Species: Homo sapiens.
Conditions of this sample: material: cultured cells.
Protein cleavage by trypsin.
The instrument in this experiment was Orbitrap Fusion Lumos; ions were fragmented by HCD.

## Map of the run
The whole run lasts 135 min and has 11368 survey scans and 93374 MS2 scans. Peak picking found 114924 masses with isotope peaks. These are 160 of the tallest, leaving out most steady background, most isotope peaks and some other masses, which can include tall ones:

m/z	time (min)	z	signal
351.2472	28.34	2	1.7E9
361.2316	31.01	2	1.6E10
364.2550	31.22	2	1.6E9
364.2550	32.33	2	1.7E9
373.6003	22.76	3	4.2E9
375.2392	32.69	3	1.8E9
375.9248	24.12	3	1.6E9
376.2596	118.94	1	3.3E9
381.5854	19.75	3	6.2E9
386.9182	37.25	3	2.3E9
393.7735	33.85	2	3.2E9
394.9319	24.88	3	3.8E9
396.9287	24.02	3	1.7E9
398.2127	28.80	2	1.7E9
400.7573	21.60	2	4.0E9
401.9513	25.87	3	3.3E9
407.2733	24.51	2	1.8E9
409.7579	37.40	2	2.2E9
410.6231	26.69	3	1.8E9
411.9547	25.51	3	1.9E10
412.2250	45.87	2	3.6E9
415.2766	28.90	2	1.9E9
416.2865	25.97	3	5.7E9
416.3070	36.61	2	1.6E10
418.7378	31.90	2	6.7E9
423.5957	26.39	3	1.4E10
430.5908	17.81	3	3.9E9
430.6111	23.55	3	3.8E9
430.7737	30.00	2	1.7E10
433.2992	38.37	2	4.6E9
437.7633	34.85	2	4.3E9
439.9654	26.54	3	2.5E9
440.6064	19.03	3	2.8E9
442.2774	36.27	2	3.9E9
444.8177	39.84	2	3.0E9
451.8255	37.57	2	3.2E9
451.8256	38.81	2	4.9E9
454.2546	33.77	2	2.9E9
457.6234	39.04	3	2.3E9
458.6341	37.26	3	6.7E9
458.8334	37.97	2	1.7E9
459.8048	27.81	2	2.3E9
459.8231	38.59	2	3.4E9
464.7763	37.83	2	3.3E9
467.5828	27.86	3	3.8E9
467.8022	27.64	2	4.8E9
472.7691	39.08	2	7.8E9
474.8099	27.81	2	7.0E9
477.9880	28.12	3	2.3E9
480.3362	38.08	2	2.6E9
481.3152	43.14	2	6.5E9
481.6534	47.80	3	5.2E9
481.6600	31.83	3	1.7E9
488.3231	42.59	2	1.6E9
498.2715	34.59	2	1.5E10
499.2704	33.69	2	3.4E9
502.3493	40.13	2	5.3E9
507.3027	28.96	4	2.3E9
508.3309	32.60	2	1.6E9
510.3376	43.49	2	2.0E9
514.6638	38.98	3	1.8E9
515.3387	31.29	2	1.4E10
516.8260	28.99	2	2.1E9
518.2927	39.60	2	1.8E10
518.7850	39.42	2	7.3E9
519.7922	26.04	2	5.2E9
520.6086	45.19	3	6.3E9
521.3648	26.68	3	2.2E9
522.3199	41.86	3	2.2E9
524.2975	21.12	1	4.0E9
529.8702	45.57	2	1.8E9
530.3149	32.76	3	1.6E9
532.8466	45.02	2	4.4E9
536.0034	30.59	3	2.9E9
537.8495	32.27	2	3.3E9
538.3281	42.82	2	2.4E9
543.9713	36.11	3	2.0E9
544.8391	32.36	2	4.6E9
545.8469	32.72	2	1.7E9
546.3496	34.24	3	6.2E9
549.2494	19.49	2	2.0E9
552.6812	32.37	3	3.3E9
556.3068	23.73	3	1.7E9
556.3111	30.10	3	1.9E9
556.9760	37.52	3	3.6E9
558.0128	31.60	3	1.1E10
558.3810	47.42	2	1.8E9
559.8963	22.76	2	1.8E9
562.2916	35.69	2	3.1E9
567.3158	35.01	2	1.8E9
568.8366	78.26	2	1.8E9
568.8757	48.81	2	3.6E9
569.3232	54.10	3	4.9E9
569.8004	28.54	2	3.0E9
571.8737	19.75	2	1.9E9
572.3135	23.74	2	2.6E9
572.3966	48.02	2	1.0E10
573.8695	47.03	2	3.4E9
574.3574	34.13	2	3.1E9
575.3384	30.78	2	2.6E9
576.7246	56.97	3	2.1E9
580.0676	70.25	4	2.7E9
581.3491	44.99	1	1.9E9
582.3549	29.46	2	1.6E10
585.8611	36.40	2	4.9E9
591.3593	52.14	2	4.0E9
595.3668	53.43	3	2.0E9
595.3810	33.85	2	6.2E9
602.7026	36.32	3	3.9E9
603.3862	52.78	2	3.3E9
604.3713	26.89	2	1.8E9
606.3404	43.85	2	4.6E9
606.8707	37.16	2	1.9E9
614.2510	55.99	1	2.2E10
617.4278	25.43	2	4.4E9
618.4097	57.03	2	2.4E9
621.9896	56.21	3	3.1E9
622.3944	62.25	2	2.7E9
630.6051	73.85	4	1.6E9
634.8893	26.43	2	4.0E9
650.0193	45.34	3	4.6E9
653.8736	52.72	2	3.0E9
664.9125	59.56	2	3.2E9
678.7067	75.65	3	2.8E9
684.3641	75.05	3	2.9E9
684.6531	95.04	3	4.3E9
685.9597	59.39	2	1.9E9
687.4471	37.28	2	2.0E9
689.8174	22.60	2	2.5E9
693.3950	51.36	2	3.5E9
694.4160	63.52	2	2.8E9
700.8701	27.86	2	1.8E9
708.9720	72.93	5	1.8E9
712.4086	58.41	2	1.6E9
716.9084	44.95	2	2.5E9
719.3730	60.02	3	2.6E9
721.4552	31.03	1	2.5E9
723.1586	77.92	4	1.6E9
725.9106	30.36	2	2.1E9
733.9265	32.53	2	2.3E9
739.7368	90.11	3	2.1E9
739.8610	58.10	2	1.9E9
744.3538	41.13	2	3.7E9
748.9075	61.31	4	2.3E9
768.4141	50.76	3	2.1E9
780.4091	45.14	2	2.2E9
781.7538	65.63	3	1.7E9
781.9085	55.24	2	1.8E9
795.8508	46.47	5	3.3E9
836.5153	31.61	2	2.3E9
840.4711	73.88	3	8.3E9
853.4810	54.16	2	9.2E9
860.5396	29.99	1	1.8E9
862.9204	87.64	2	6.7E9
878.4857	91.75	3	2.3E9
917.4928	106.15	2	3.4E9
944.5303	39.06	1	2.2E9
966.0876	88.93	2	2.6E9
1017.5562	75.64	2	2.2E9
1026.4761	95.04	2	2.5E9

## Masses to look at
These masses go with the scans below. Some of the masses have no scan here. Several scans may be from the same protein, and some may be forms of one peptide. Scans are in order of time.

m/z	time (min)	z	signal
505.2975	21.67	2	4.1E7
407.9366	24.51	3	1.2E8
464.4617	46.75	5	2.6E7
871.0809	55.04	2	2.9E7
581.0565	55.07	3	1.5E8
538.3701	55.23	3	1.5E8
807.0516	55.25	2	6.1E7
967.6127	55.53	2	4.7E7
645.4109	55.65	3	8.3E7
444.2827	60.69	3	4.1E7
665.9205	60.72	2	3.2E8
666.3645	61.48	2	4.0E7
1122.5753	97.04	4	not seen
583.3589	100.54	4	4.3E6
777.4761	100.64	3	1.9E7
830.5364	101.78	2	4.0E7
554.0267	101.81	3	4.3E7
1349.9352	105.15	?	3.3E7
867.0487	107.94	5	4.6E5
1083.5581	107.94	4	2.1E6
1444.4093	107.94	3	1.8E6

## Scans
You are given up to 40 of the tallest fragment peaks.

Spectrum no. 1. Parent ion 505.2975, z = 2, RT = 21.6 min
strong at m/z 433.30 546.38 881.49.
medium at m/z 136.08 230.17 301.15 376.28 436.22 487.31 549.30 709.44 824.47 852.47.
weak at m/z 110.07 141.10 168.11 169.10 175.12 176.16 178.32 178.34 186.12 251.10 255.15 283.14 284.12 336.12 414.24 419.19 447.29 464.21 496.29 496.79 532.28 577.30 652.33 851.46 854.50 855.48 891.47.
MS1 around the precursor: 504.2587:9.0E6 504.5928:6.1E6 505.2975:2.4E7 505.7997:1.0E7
Sequences that fit: {"SQTFLGK[TMT6plex]": "leaning"}
Protein: Rho guanine nucleotide exchange factor 35 (ARHGEF35, A5YM69) (or a close relative), if the peptide is right
Fragment ions:
230.17,tag ion
376.28,y1
433.30,y2
436.22,a4
464.21,b4
496.29,p-H2O++
496.79,p-NH3++
546.38,y3
549.30,a5
577.30,b5

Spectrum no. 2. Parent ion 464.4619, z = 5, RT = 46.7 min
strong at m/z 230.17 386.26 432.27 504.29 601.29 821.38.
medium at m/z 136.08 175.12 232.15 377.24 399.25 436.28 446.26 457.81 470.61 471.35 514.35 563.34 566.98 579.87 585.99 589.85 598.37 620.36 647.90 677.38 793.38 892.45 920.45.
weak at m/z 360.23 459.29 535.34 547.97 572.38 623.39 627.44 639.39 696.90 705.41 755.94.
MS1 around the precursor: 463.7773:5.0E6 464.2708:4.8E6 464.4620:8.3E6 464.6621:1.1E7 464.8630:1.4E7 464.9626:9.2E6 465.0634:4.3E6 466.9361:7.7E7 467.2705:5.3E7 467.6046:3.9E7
Sequences that fit: {"[TMT6plex]-FSVGGMTDVAEIK[TMT6plex]GHRR": "confident"}
Protein: Lon protease homolog, mitochondrial (LONP1, P36776)
Fragment ions:
175.12,y1
230.17,tag ion
377.24,b1
399.25,y8+++
432.27,y9+++
436.28,a2
446.26,b2-H2O
470.61,y10+++
471.35,internal-IK[TMT6plex]
504.29,y11+++
535.34,a3
547.97,y12+++
563.34,b3
566.98,y13+++
585.99,y14+++
589.85,y8-NH3++
598.37,y8++
620.36,b4
639.39,y9-NH3++
647.90,y9++
677.38,b5
696.90,y10-NH3++
705.41,y10++
755.94,y11++

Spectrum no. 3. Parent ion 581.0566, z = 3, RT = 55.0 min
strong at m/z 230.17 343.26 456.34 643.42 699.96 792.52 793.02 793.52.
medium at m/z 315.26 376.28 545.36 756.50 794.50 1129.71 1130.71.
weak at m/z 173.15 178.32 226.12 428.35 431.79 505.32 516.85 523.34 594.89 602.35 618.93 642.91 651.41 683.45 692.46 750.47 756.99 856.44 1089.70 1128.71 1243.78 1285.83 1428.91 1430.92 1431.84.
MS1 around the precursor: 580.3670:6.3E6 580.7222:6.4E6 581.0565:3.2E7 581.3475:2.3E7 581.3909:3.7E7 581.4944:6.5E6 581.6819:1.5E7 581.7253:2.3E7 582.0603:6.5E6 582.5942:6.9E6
Sequences that fit: {"[TMT6plex]-ILPVGGIK[TMT6plex]EK[TMT6plex]": "confident"}
Protein: Lon protease homolog, mitochondrial (LONP1, P36776)
Fragment ions:
230.17,tag ion
315.26,a1
343.26,b1
376.28,y1
428.35,a2
431.79,y3++
456.34,b2
505.32,y2
516.85,y5++
545.36,y6++
594.89,y7++
618.93,b8++
643.42,y8++
683.45,b9++
699.96,y9++
1089.70,y6
1285.83,y8

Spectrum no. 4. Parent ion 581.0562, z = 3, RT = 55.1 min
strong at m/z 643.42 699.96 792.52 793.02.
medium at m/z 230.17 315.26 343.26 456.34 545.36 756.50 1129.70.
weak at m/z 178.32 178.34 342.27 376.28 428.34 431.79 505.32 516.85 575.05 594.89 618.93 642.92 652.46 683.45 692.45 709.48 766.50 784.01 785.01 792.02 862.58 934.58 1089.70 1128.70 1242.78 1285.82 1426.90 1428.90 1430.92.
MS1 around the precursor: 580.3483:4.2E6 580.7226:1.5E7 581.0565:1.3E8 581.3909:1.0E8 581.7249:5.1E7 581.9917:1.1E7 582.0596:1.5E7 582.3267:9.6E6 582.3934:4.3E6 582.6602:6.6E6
The same precursor as scan 3 and at about the same time. Shared peaks include that scan's y3++, y5++, y6, y6++, y7++, y8, y8++ and y9++.
Sequences that fit: {"[TMT6plex]-ILPVGGIK[TMT6plex]EK[TMT6plex]": "confident"}
Protein: Lon protease homolog, mitochondrial (LONP1, P36776)
Fragment ions:
230.17,tag ion
315.26,a1
343.26,b1
376.28,y1
428.34,a2
431.79,y3++
456.34,b2
505.32,y2
516.85,y5++
545.36,y6++
575.05,p-H2O+++
594.89,y7++
618.93,b8++
643.42,y8++
652.46,b4
683.45,b9++
699.96,y9++
709.48,b5
766.50,b6
862.58,y3
1089.70,y6
1285.82,y8

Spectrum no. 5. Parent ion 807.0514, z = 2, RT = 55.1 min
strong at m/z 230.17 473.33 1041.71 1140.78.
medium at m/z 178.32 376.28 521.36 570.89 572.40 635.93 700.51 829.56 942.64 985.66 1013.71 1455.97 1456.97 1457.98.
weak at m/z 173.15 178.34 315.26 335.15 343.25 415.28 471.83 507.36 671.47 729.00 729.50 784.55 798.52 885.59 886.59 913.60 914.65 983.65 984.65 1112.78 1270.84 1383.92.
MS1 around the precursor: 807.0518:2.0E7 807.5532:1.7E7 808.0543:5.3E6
Sequences that fit: {"[TMT6plex]-LK[TMT6plex]ELVVPK[TMT6plex]": "confident"}
Protein: Lon protease homolog, mitochondrial (LONP1, P36776)
Fragment ions:
230.17,tag ion
315.26,a1
343.25,b1
376.28,y1
471.83,b4++
473.33,y2
521.36,b5++
570.89,b6++
572.40,y3
635.93,y7++
671.47,y4
700.51,b2
784.55,y5
829.56,b3
913.60,y6
914.65,a4
942.64,b4
1013.71,a5
1041.71,b5
1112.78,a6
1140.78,b6

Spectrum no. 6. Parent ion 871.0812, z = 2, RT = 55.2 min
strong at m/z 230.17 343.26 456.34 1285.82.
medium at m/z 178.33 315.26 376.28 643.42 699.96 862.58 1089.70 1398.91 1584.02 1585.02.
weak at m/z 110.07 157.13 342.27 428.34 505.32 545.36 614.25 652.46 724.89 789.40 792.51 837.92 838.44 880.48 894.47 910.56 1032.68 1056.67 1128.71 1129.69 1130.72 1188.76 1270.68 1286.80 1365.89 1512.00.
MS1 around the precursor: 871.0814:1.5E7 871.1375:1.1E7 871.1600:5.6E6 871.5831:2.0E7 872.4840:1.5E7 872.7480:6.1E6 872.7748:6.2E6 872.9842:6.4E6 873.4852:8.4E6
Same neutral mass as scan 3, at another charge and at about the same time. Shared peaks include that scan's b2, y1, y2, y6, y6++, y8, y8++ and y9++.
Sequences that fit: {"[TMT6plex]-ILPVGGIK[TMT6plex]EK[TMT6plex]": "confident"}
Protein: Lon protease homolog, mitochondrial (LONP1, P36776)
Fragment ions:
230.17,tag ion
315.26,a1
343.26,b1
376.28,y1
428.34,a2
456.34,b2
505.32,y2
545.36,y6++
643.42,y8++
652.46,b4
699.96,y9++
862.58,y3
1032.68,y5
1089.70,y6
1285.82,y8
1365.89,b9
1398.91,y9

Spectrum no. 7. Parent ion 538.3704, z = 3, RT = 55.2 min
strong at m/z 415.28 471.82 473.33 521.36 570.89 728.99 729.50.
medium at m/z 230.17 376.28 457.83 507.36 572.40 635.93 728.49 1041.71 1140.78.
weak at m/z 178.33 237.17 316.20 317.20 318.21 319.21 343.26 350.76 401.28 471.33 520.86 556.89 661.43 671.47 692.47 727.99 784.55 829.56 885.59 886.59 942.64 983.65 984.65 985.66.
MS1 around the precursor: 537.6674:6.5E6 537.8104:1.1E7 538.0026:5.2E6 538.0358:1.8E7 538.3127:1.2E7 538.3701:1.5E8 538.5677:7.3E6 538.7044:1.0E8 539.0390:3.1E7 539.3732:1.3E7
The same neutral mass as scan 5, in a different charge state and at about the same time. The peaks in common include that scan's b6, b6++, y1, y2, y3, y4, y5 and y7++.
Sequences that fit: {"[TMT6plex]-LK[TMT6plex]ELVVPK[TMT6plex]": "confident"}
Protein: Lon protease homolog, mitochondrial (LONP1, P36776)
Fragment ions:
230.17,tag ion
237.17,y2++
343.26,b1
350.76,b2++
376.28,y1
415.28,b3++
471.82,b4++
473.33,y2
521.36,b5++
570.89,b6++
572.40,y3
635.93,y7++
671.47,y4
784.55,y5
829.56,b3
942.64,b4
1041.71,b5
1140.78,b6

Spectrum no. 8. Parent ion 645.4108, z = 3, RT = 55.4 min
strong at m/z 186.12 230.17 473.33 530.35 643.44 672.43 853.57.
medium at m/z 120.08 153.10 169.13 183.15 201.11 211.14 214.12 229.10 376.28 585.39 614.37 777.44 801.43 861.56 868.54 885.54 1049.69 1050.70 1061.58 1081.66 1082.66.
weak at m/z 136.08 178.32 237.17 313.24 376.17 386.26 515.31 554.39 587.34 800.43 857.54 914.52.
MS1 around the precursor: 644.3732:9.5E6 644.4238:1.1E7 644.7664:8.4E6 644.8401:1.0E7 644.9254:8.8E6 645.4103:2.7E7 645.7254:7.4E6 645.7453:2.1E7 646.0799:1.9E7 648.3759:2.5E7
Sequences that fit: {"NVSNLK[TMT6plex]PVPLIGPK[TMT6plex]": "confident"}
Protein: Saccharopine dehydrogenase-like oxidoreductase (SCCPDH, Q8NBX0)
Fragment ions:
183.15,internal-PL-CO
186.12,a2
211.14,internal-PL
214.12,b2
230.17,tag ion
237.17,y2++
376.28,y1
473.33,y2
530.35,y3
554.39,internal-K[TMT6plex]PV
585.39,internal-NLK[TMT6plex]
643.44,y4
672.43,internal-SNLK[TMT6plex]
853.57,y6
857.54,a6
885.54,b6
1049.69,y8
1050.70,y8 iso1
1081.66,b8
1082.66,b8 iso1

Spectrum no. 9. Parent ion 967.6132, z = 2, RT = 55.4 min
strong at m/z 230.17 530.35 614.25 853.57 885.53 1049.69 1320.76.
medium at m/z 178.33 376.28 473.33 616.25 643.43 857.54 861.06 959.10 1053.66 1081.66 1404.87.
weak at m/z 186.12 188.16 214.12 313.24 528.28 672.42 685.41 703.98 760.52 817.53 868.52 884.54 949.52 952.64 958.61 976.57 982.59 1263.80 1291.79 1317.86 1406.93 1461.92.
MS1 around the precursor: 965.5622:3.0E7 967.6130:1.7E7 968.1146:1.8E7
Same neutral mass as scan 8, at another charge and at about the same time. Recurring here: scan 8's b6, b8, y1, y2, y3, y4, y6 and y8.
Sequences that fit: {"NVSNLK[TMT6plex]PVPLIGPK[TMT6plex]": "confident"}
Protein: Saccharopine dehydrogenase-like oxidoreductase (SCCPDH, Q8NBX0)
Fragment ions:
186.12,a2
214.12,b2
230.17,tag ion
376.28,y1
473.33,y2
528.28,b5
530.35,y3
643.43,y4
672.42,internal-SNLK[TMT6plex]
703.98,y9++
760.52,y10++
817.53,y11++
853.57,y6
857.54,a6
861.06,y12++
868.52,b6-NH3
885.53,b6
952.64,y7
958.61,p-H2O++
959.10,p-NH3++
982.59,b7
1049.69,y8
1053.66,a8
1081.66,b8
1263.80,a10
1291.79,b10
1404.87,b11
1406.93,y9

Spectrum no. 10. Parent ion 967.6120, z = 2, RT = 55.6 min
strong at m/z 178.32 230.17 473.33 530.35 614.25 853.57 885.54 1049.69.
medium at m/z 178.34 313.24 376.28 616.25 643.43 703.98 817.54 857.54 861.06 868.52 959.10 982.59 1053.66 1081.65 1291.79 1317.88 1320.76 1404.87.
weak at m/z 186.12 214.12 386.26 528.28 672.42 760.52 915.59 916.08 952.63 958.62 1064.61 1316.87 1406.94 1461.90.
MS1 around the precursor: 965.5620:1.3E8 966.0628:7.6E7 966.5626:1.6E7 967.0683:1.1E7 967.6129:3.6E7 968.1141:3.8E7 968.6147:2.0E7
Same neutral mass as scan 8, in a different charge state and at about the same time. Recurring here: scan 8's b6, b8, y1, y2, y3, y4, y6 and y8.
Sequences that fit: {"NVSNLK[TMT6plex]PVPLIGPK[TMT6plex]": "confident"}
Protein: Saccharopine dehydrogenase-like oxidoreductase (SCCPDH, Q8NBX0)
Fragment ions:
186.12,a2
214.12,b2
230.17,tag ion
376.28,y1
473.33,y2
528.28,b5
530.35,y3
643.43,y4
672.42,internal-SNLK[TMT6plex]
703.98,y9++
760.52,y10++
817.54,y11++
853.57,y6
857.54,a6
861.06,y12++
868.52,b6-NH3
885.54,b6
952.63,y7
958.62,p-H2O++
959.10,p-NH3++
982.59,b7
1049.69,y8
1053.66,a8
1081.65,b8
1291.79,b10
1404.87,b11
1406.94,y9
1461.90,b12

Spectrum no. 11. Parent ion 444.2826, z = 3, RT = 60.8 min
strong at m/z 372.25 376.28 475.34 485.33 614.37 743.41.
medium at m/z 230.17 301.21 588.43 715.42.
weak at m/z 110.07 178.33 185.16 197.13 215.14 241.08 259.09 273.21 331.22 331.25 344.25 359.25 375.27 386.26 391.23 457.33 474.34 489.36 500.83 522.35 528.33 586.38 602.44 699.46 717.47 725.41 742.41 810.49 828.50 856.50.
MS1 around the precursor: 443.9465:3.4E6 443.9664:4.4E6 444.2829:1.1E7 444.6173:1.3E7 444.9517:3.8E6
Sequences that fit: {"[TMT6plex]-AALEELVK[TMT6plex]": "confident"}
Protein: Histidine--tRNA ligase, cytoplasmic (HARS1, P12081)
Fragment ions:
230.17,tag ion
241.08,internal-EE-H2O
259.09,internal-EE
273.21,a1
301.21,b1
344.25,a2
359.25,y1-NH3
372.25,b2
376.28,y1
457.33,a3
475.34,y2
485.33,b3
586.38,a4
588.43,y3
614.37,b4
699.46,y4-H2O
715.42,a5
717.47,y4
725.41,b5-H2O
743.41,b5
828.50,y5-H2O
856.50,b6

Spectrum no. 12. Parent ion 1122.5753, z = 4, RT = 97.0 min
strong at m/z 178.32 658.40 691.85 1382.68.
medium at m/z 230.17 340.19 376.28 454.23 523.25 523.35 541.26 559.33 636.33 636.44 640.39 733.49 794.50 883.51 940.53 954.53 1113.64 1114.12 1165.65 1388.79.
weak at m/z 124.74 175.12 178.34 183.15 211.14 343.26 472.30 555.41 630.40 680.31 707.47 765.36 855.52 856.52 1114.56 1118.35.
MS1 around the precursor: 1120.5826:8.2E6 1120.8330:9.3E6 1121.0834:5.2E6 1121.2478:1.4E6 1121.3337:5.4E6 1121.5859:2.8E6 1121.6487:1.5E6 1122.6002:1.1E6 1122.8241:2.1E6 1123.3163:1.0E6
Sequences that fit: {"[TMT6plex]-ELSVPQGPGAGAESTGEIINNTVPLENSIPGNC[Carbamidomethyl]C[Carbamidomethyl]SALFK[TMT6plex] at M+1": "fairly confident"}
Protein: Signal transducer and activator of transcription 6 (STAT6, P42226)
Fragment ions:
183.15,internal-PL-CO
211.14,internal-PL
230.17,tag ion
340.19,internal-PLE
376.28,y1
454.23,internal-PLEN
472.30,b2
523.35,y2
541.26,internal-PLENS
559.33,b3
630.40,a4
636.44,y3
640.39,b4-H2O
658.40,b4
691.85,y10++
707.47,y4
794.50,y5
855.52,a6
856.52,a6 iso1
883.51,b6
940.53,b7
954.53,y6
1114.56,y7
1165.65,b10
1382.68,y10

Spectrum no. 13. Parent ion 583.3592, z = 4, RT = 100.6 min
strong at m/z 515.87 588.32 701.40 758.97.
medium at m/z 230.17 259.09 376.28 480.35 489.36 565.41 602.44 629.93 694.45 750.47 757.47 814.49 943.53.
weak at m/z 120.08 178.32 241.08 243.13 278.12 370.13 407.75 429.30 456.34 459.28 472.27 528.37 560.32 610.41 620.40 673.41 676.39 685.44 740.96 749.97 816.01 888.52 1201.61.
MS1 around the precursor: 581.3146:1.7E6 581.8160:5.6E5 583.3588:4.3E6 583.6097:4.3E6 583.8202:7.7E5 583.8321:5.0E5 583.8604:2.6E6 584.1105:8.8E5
Sequences that fit: {"[TMT6plex]-ASAELIEEEVAK[TMT6plex]LLK[TMT6plex]": "confident"}
Protein: Histidine--tRNA ligase, cytoplasmic (HARS1, P12081)
Fragment ions:
230.17,tag ion
241.08,internal-EE-H2O
243.13,internal-EL
259.09,internal-EE
376.28,y1
429.30,internal-AK[TMT6plex]
459.28,b3
480.35,y4++
489.36,y2
515.87,y5++
528.37,internal-VAK[TMT6plex]
560.32,a4
565.41,y6++
588.32,b4
602.44,y3
629.93,y7++
673.41,a5
685.44,y8-H2O++
694.45,y8++
701.40,b5
749.97,y9-H2O++
750.47,y9-H2O++ iso1
758.97,y9++
814.49,b6
943.53,b7
1201.61,b9

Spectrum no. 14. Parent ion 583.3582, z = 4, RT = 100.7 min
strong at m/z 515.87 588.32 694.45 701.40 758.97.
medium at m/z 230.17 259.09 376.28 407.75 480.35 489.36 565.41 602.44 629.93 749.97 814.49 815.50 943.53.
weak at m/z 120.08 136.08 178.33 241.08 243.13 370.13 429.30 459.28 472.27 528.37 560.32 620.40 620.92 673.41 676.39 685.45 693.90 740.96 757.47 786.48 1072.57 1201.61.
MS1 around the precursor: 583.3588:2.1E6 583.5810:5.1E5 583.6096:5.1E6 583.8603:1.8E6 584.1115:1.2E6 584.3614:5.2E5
The same precursor as scan 13 and at about the same time. Shared peaks include scan 13's y2, y3, y4++, y5++, y6++, y7++, y8++ and y9++.
Sequences that fit: {"[TMT6plex]-ASAELIEEEVAK[TMT6plex]LLK[TMT6plex]": "confident"}
Protein: Histidine--tRNA ligase, cytoplasmic (HARS1, P12081)
Fragment ions:
230.17,tag ion
241.08,internal-EE-H2O
243.13,internal-EL
259.09,internal-EE
376.28,y1
429.30,internal-AK[TMT6plex]
459.28,b3
480.35,y4++
489.36,y2
515.87,y5++
528.37,internal-VAK[TMT6plex]
560.32,a4
565.41,y6++
588.32,b4
602.44,y3
620.92,y7-H2O++
629.93,y7++
673.41,a5
685.45,y8-H2O++
694.45,y8++
701.40,b5
749.97,y9-H2O++
758.97,y9++
814.49,b6
943.53,b7
1072.57,b8
1201.61,b9

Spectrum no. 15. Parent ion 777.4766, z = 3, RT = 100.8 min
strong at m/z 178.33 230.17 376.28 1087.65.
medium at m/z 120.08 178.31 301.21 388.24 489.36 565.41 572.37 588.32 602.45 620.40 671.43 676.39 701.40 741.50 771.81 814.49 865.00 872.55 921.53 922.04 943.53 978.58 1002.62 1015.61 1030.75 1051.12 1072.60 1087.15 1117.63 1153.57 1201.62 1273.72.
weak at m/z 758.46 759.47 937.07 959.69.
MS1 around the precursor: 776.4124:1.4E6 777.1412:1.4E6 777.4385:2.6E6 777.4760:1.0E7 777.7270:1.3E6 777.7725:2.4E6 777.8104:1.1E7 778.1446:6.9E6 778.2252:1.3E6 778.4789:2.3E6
The same neutral mass as scan 13, at another charge and at about the same time. Recurring here: that scan's b5, b6, b7, b9, y1, y2, y3 and y6++.
Sequences that fit: {"[TMT6plex]-ASAELIEEEVAK[TMT6plex]LLK[TMT6plex]": "confident"}
Protein: Histidine--tRNA ligase, cytoplasmic (HARS1, P12081)
Fragment ions:
230.17,tag ion
301.21,b1
376.28,y1
388.24,b2
489.36,y2
565.41,y6++
588.32,b4
602.45,y3
701.40,b5
771.81,p-NH3+++
814.49,b6
865.00,b12++
921.53,b13++
922.04,b13++ iso1
943.53,b7
959.69,y4
1015.61,y14++
1030.75,y5
1201.62,b9
Likely also present: [TMT6plex]-GLTAVSNNAGVDNFGLGLLLR, charge 3, m/z 777.44; its peaks: b4 572.37, b5 671.43, y7 741.50, b6 758.46, y9 1002.62, y10 1117.63

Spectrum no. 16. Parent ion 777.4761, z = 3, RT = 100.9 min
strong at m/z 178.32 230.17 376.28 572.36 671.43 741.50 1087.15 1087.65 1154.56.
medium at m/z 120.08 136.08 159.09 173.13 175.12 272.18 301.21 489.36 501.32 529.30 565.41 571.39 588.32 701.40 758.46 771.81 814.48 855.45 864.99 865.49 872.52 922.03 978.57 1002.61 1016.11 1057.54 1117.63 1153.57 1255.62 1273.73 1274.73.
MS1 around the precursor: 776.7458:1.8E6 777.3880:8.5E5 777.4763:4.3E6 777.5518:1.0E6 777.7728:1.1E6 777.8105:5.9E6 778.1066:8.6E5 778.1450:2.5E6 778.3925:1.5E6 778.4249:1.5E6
Same neutral mass as scan 13, at another charge and at about the same time. The peaks in common include scan 13's b4, b5, b6, y1, y2 and y6++.
Sequences that fit: {"[TMT6plex]-ASAELIEEEVAK[TMT6plex]LLK[TMT6plex]": "confident"}
Protein: Histidine--tRNA ligase, cytoplasmic (HARS1, P12081)
Fragment ions:
230.17,tag ion
301.21,b1
376.28,y1
489.36,y2
565.41,y6++
588.32,b4
701.40,b5
814.48,b6
864.99,b12++
865.49,b12++ iso1
Likely also present: [TMT6plex]-GLTAVSNNAGVDNFGLGLLLR, charge 3, m/z 777.44; its peaks: y1 175.12, b3 501.32, y5 571.39, b4 572.36, b5 671.43, y7 741.50, b6 758.46, y9 1002.61, y10 1117.63, y12 1273.73

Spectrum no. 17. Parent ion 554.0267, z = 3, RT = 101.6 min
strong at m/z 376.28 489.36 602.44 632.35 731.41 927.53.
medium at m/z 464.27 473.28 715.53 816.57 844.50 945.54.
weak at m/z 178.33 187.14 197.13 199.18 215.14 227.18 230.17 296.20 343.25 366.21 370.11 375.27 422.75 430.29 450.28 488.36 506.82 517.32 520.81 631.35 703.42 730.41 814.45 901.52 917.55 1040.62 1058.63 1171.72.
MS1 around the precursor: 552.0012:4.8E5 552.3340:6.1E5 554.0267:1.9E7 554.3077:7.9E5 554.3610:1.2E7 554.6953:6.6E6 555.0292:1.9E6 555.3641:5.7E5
Sequences that fit: {"[TMT6plex]-LSSDVLTLLIK[TMT6plex]": "confident"}
Protein: Lon protease homolog, mitochondrial (LONP1, P36776)
Fragment ions:
187.14,internal-LT-CO
197.13,internal-LT-H2O
199.18,internal-LL-CO
215.14,internal-LT
227.18,internal-LL
230.17,tag ion
343.25,b1
376.28,y1
430.29,b2
489.36,y2
517.32,b3
602.44,y3
632.35,b4
703.42,a5
715.53,y4
731.41,b5
816.57,y5
844.50,b6
917.55,a7
927.53,b7-H2O
945.54,b7
1040.62,b8-H2O
1058.63,b8
1171.72,b9

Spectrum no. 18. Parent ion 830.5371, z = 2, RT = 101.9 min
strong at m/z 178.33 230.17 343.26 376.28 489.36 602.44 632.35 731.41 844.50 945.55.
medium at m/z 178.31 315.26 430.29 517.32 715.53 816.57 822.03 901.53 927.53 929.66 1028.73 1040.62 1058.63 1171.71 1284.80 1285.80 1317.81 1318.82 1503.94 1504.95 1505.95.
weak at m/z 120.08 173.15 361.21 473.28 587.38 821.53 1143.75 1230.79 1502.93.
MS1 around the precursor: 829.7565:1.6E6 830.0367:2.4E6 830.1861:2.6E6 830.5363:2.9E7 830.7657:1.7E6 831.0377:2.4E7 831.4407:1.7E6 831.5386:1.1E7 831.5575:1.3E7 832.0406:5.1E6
The same neutral mass as scan 17, at another charge and at about the same time. The peaks in common include that scan's b7, b8, b9, y1, y2, y3, y4 and y5.
Sequences that fit: {"[TMT6plex]-LSSDVLTLLIK[TMT6plex]": "confident"}
Protein: Lon protease homolog, mitochondrial (LONP1, P36776)
Fragment ions:
230.17,tag ion
315.26,a1
343.26,b1
376.28,y1
430.29,b2
489.36,y2
517.32,b3
602.44,y3
632.35,b4
715.53,y4
731.41,b5
816.57,y5
821.53,p-H2O++
822.03,p-NH3++
844.50,b6
927.53,b7-H2O
929.66,y6
945.55,b7
1028.73,y7
1040.62,b8-H2O
1058.63,b8
1143.75,y8
1171.71,b9
1230.79,y9
1284.80,b10
1285.80,b10 iso1
1317.81,y10
1318.82,y10 iso1

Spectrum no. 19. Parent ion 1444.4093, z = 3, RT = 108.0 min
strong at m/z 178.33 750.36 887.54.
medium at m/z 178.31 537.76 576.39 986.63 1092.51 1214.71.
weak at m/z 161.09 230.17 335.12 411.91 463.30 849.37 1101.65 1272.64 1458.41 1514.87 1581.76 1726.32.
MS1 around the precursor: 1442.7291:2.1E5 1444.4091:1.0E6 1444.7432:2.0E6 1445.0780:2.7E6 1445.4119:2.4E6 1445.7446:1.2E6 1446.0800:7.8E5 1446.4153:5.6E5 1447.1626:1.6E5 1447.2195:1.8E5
Sequences that fit: {"[TMT6plex]-GYQGDPSSALLELLDPEQNANFLDHYLDVPVDLSK[TMT6plex]": "tentative"}
Protein: Lon protease homolog, mitochondrial (LONP1, P36776), if the peptide is right
Fragment ions:
230.17,tag ion
463.30,y2
576.39,y3
750.36,b5
887.54,y6
1092.51,b9
1101.65,y8
1214.71,y9

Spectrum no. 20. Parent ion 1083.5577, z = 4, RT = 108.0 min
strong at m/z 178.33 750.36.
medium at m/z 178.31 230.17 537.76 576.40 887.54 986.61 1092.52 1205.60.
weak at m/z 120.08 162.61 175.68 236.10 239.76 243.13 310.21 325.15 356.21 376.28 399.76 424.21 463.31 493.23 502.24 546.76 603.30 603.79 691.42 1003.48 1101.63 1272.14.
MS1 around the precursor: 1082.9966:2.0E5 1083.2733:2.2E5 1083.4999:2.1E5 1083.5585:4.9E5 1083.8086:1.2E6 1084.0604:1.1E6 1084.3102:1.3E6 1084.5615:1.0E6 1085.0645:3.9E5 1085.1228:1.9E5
Sequences that fit: {"[TMT6plex]-GYQGDPSSALLELLDPEQNANFLDHYLDVPVDLSK[TMT6plex]": "fairly confident"}
Protein: Lon protease homolog, mitochondrial (LONP1, P36776)
Fragment ions:
120.08,Imm-F
230.17,tag ion
243.13,internal-LE
376.28,y1
463.31,y2
576.40,y3
691.42,y4
750.36,b5
887.54,y6
986.61,y7
1003.48,b8-H2O
1092.52,b9
1101.63,y8
1205.60,b10
1272.14,y20++

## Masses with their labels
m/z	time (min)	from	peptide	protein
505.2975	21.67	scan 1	SQTFLGK[TMT6plex] (uncertain)	ARHGEF35 (or a close relative), if the peptide is right
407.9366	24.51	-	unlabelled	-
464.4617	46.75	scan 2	[TMT6plex]-FSVGGMTDVAEIK[TMT6plex]GHRR	LONP1
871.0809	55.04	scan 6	[TMT6plex]-ILPVGGIK[TMT6plex]EK[TMT6plex]	LONP1
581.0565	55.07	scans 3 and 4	[TMT6plex]-ILPVGGIK[TMT6plex]EK[TMT6plex]	LONP1
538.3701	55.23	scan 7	[TMT6plex]-LK[TMT6plex]ELVVPK[TMT6plex]	LONP1
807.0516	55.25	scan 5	[TMT6plex]-LK[TMT6plex]ELVVPK[TMT6plex]	LONP1
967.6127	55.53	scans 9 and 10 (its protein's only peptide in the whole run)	NVSNLK[TMT6plex]PVPLIGPK[TMT6plex]	SCCPDH (rests on one peptide)
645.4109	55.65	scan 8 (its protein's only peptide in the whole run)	NVSNLK[TMT6plex]PVPLIGPK[TMT6plex]	SCCPDH (rests on one peptide)
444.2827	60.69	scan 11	[TMT6plex]-AALEELVK[TMT6plex]	HARS1
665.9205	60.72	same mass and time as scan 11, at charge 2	[TMT6plex]-AALEELVK[TMT6plex]	HARS1
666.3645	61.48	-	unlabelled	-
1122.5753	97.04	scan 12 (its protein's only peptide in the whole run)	[TMT6plex]-ELSVPQGPGAGAESTGEIINNTVPLENSIPGNC[Carbamidomethyl]C[Carbamidomethyl]SALFK[TMT6plex] at M+1	STAT6 (rests on one peptide)
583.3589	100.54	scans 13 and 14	[TMT6plex]-ASAELIEEEVAK[TMT6plex]LLK[TMT6plex]	HARS1
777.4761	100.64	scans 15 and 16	[TMT6plex]-ASAELIEEEVAK[TMT6plex]LLK[TMT6plex]	HARS1
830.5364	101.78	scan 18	[TMT6plex]-LSSDVLTLLIK[TMT6plex]	LONP1
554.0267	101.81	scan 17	[TMT6plex]-LSSDVLTLLIK[TMT6plex]	LONP1
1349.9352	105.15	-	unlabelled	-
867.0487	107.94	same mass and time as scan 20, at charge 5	[TMT6plex]-GYQGDPSSALLELLDPEQNANFLDHYLDVPVDLSK[TMT6plex]	LONP1
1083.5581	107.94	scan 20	[TMT6plex]-GYQGDPSSALLELLDPEQNANFLDHYLDVPVDLSK[TMT6plex]	LONP1
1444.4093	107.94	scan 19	[TMT6plex]-GYQGDPSSALLELLDPEQNANFLDHYLDVPVDLSK[TMT6plex] (uncertain)	LONP1, if the peptide is right

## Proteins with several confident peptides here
- Scans 2, 3, 4, 5, 6, 7, 17, 18 and 20: 5 peptides of Lon protease homolog, mitochondrial (LONP1, P36776). These scans cover residues 425-432, 547-563, 598-632, 691-701 and 889-898 of its 959 residues. Scan 19 may belong here too.
- Scans 11, 13, 14, 15 and 16: 2 peptides of Histidine--tRNA ligase, cytoplasmic (HARS1, P12081). These scans cover residues 5-12 and 26-40 of its 509 residues.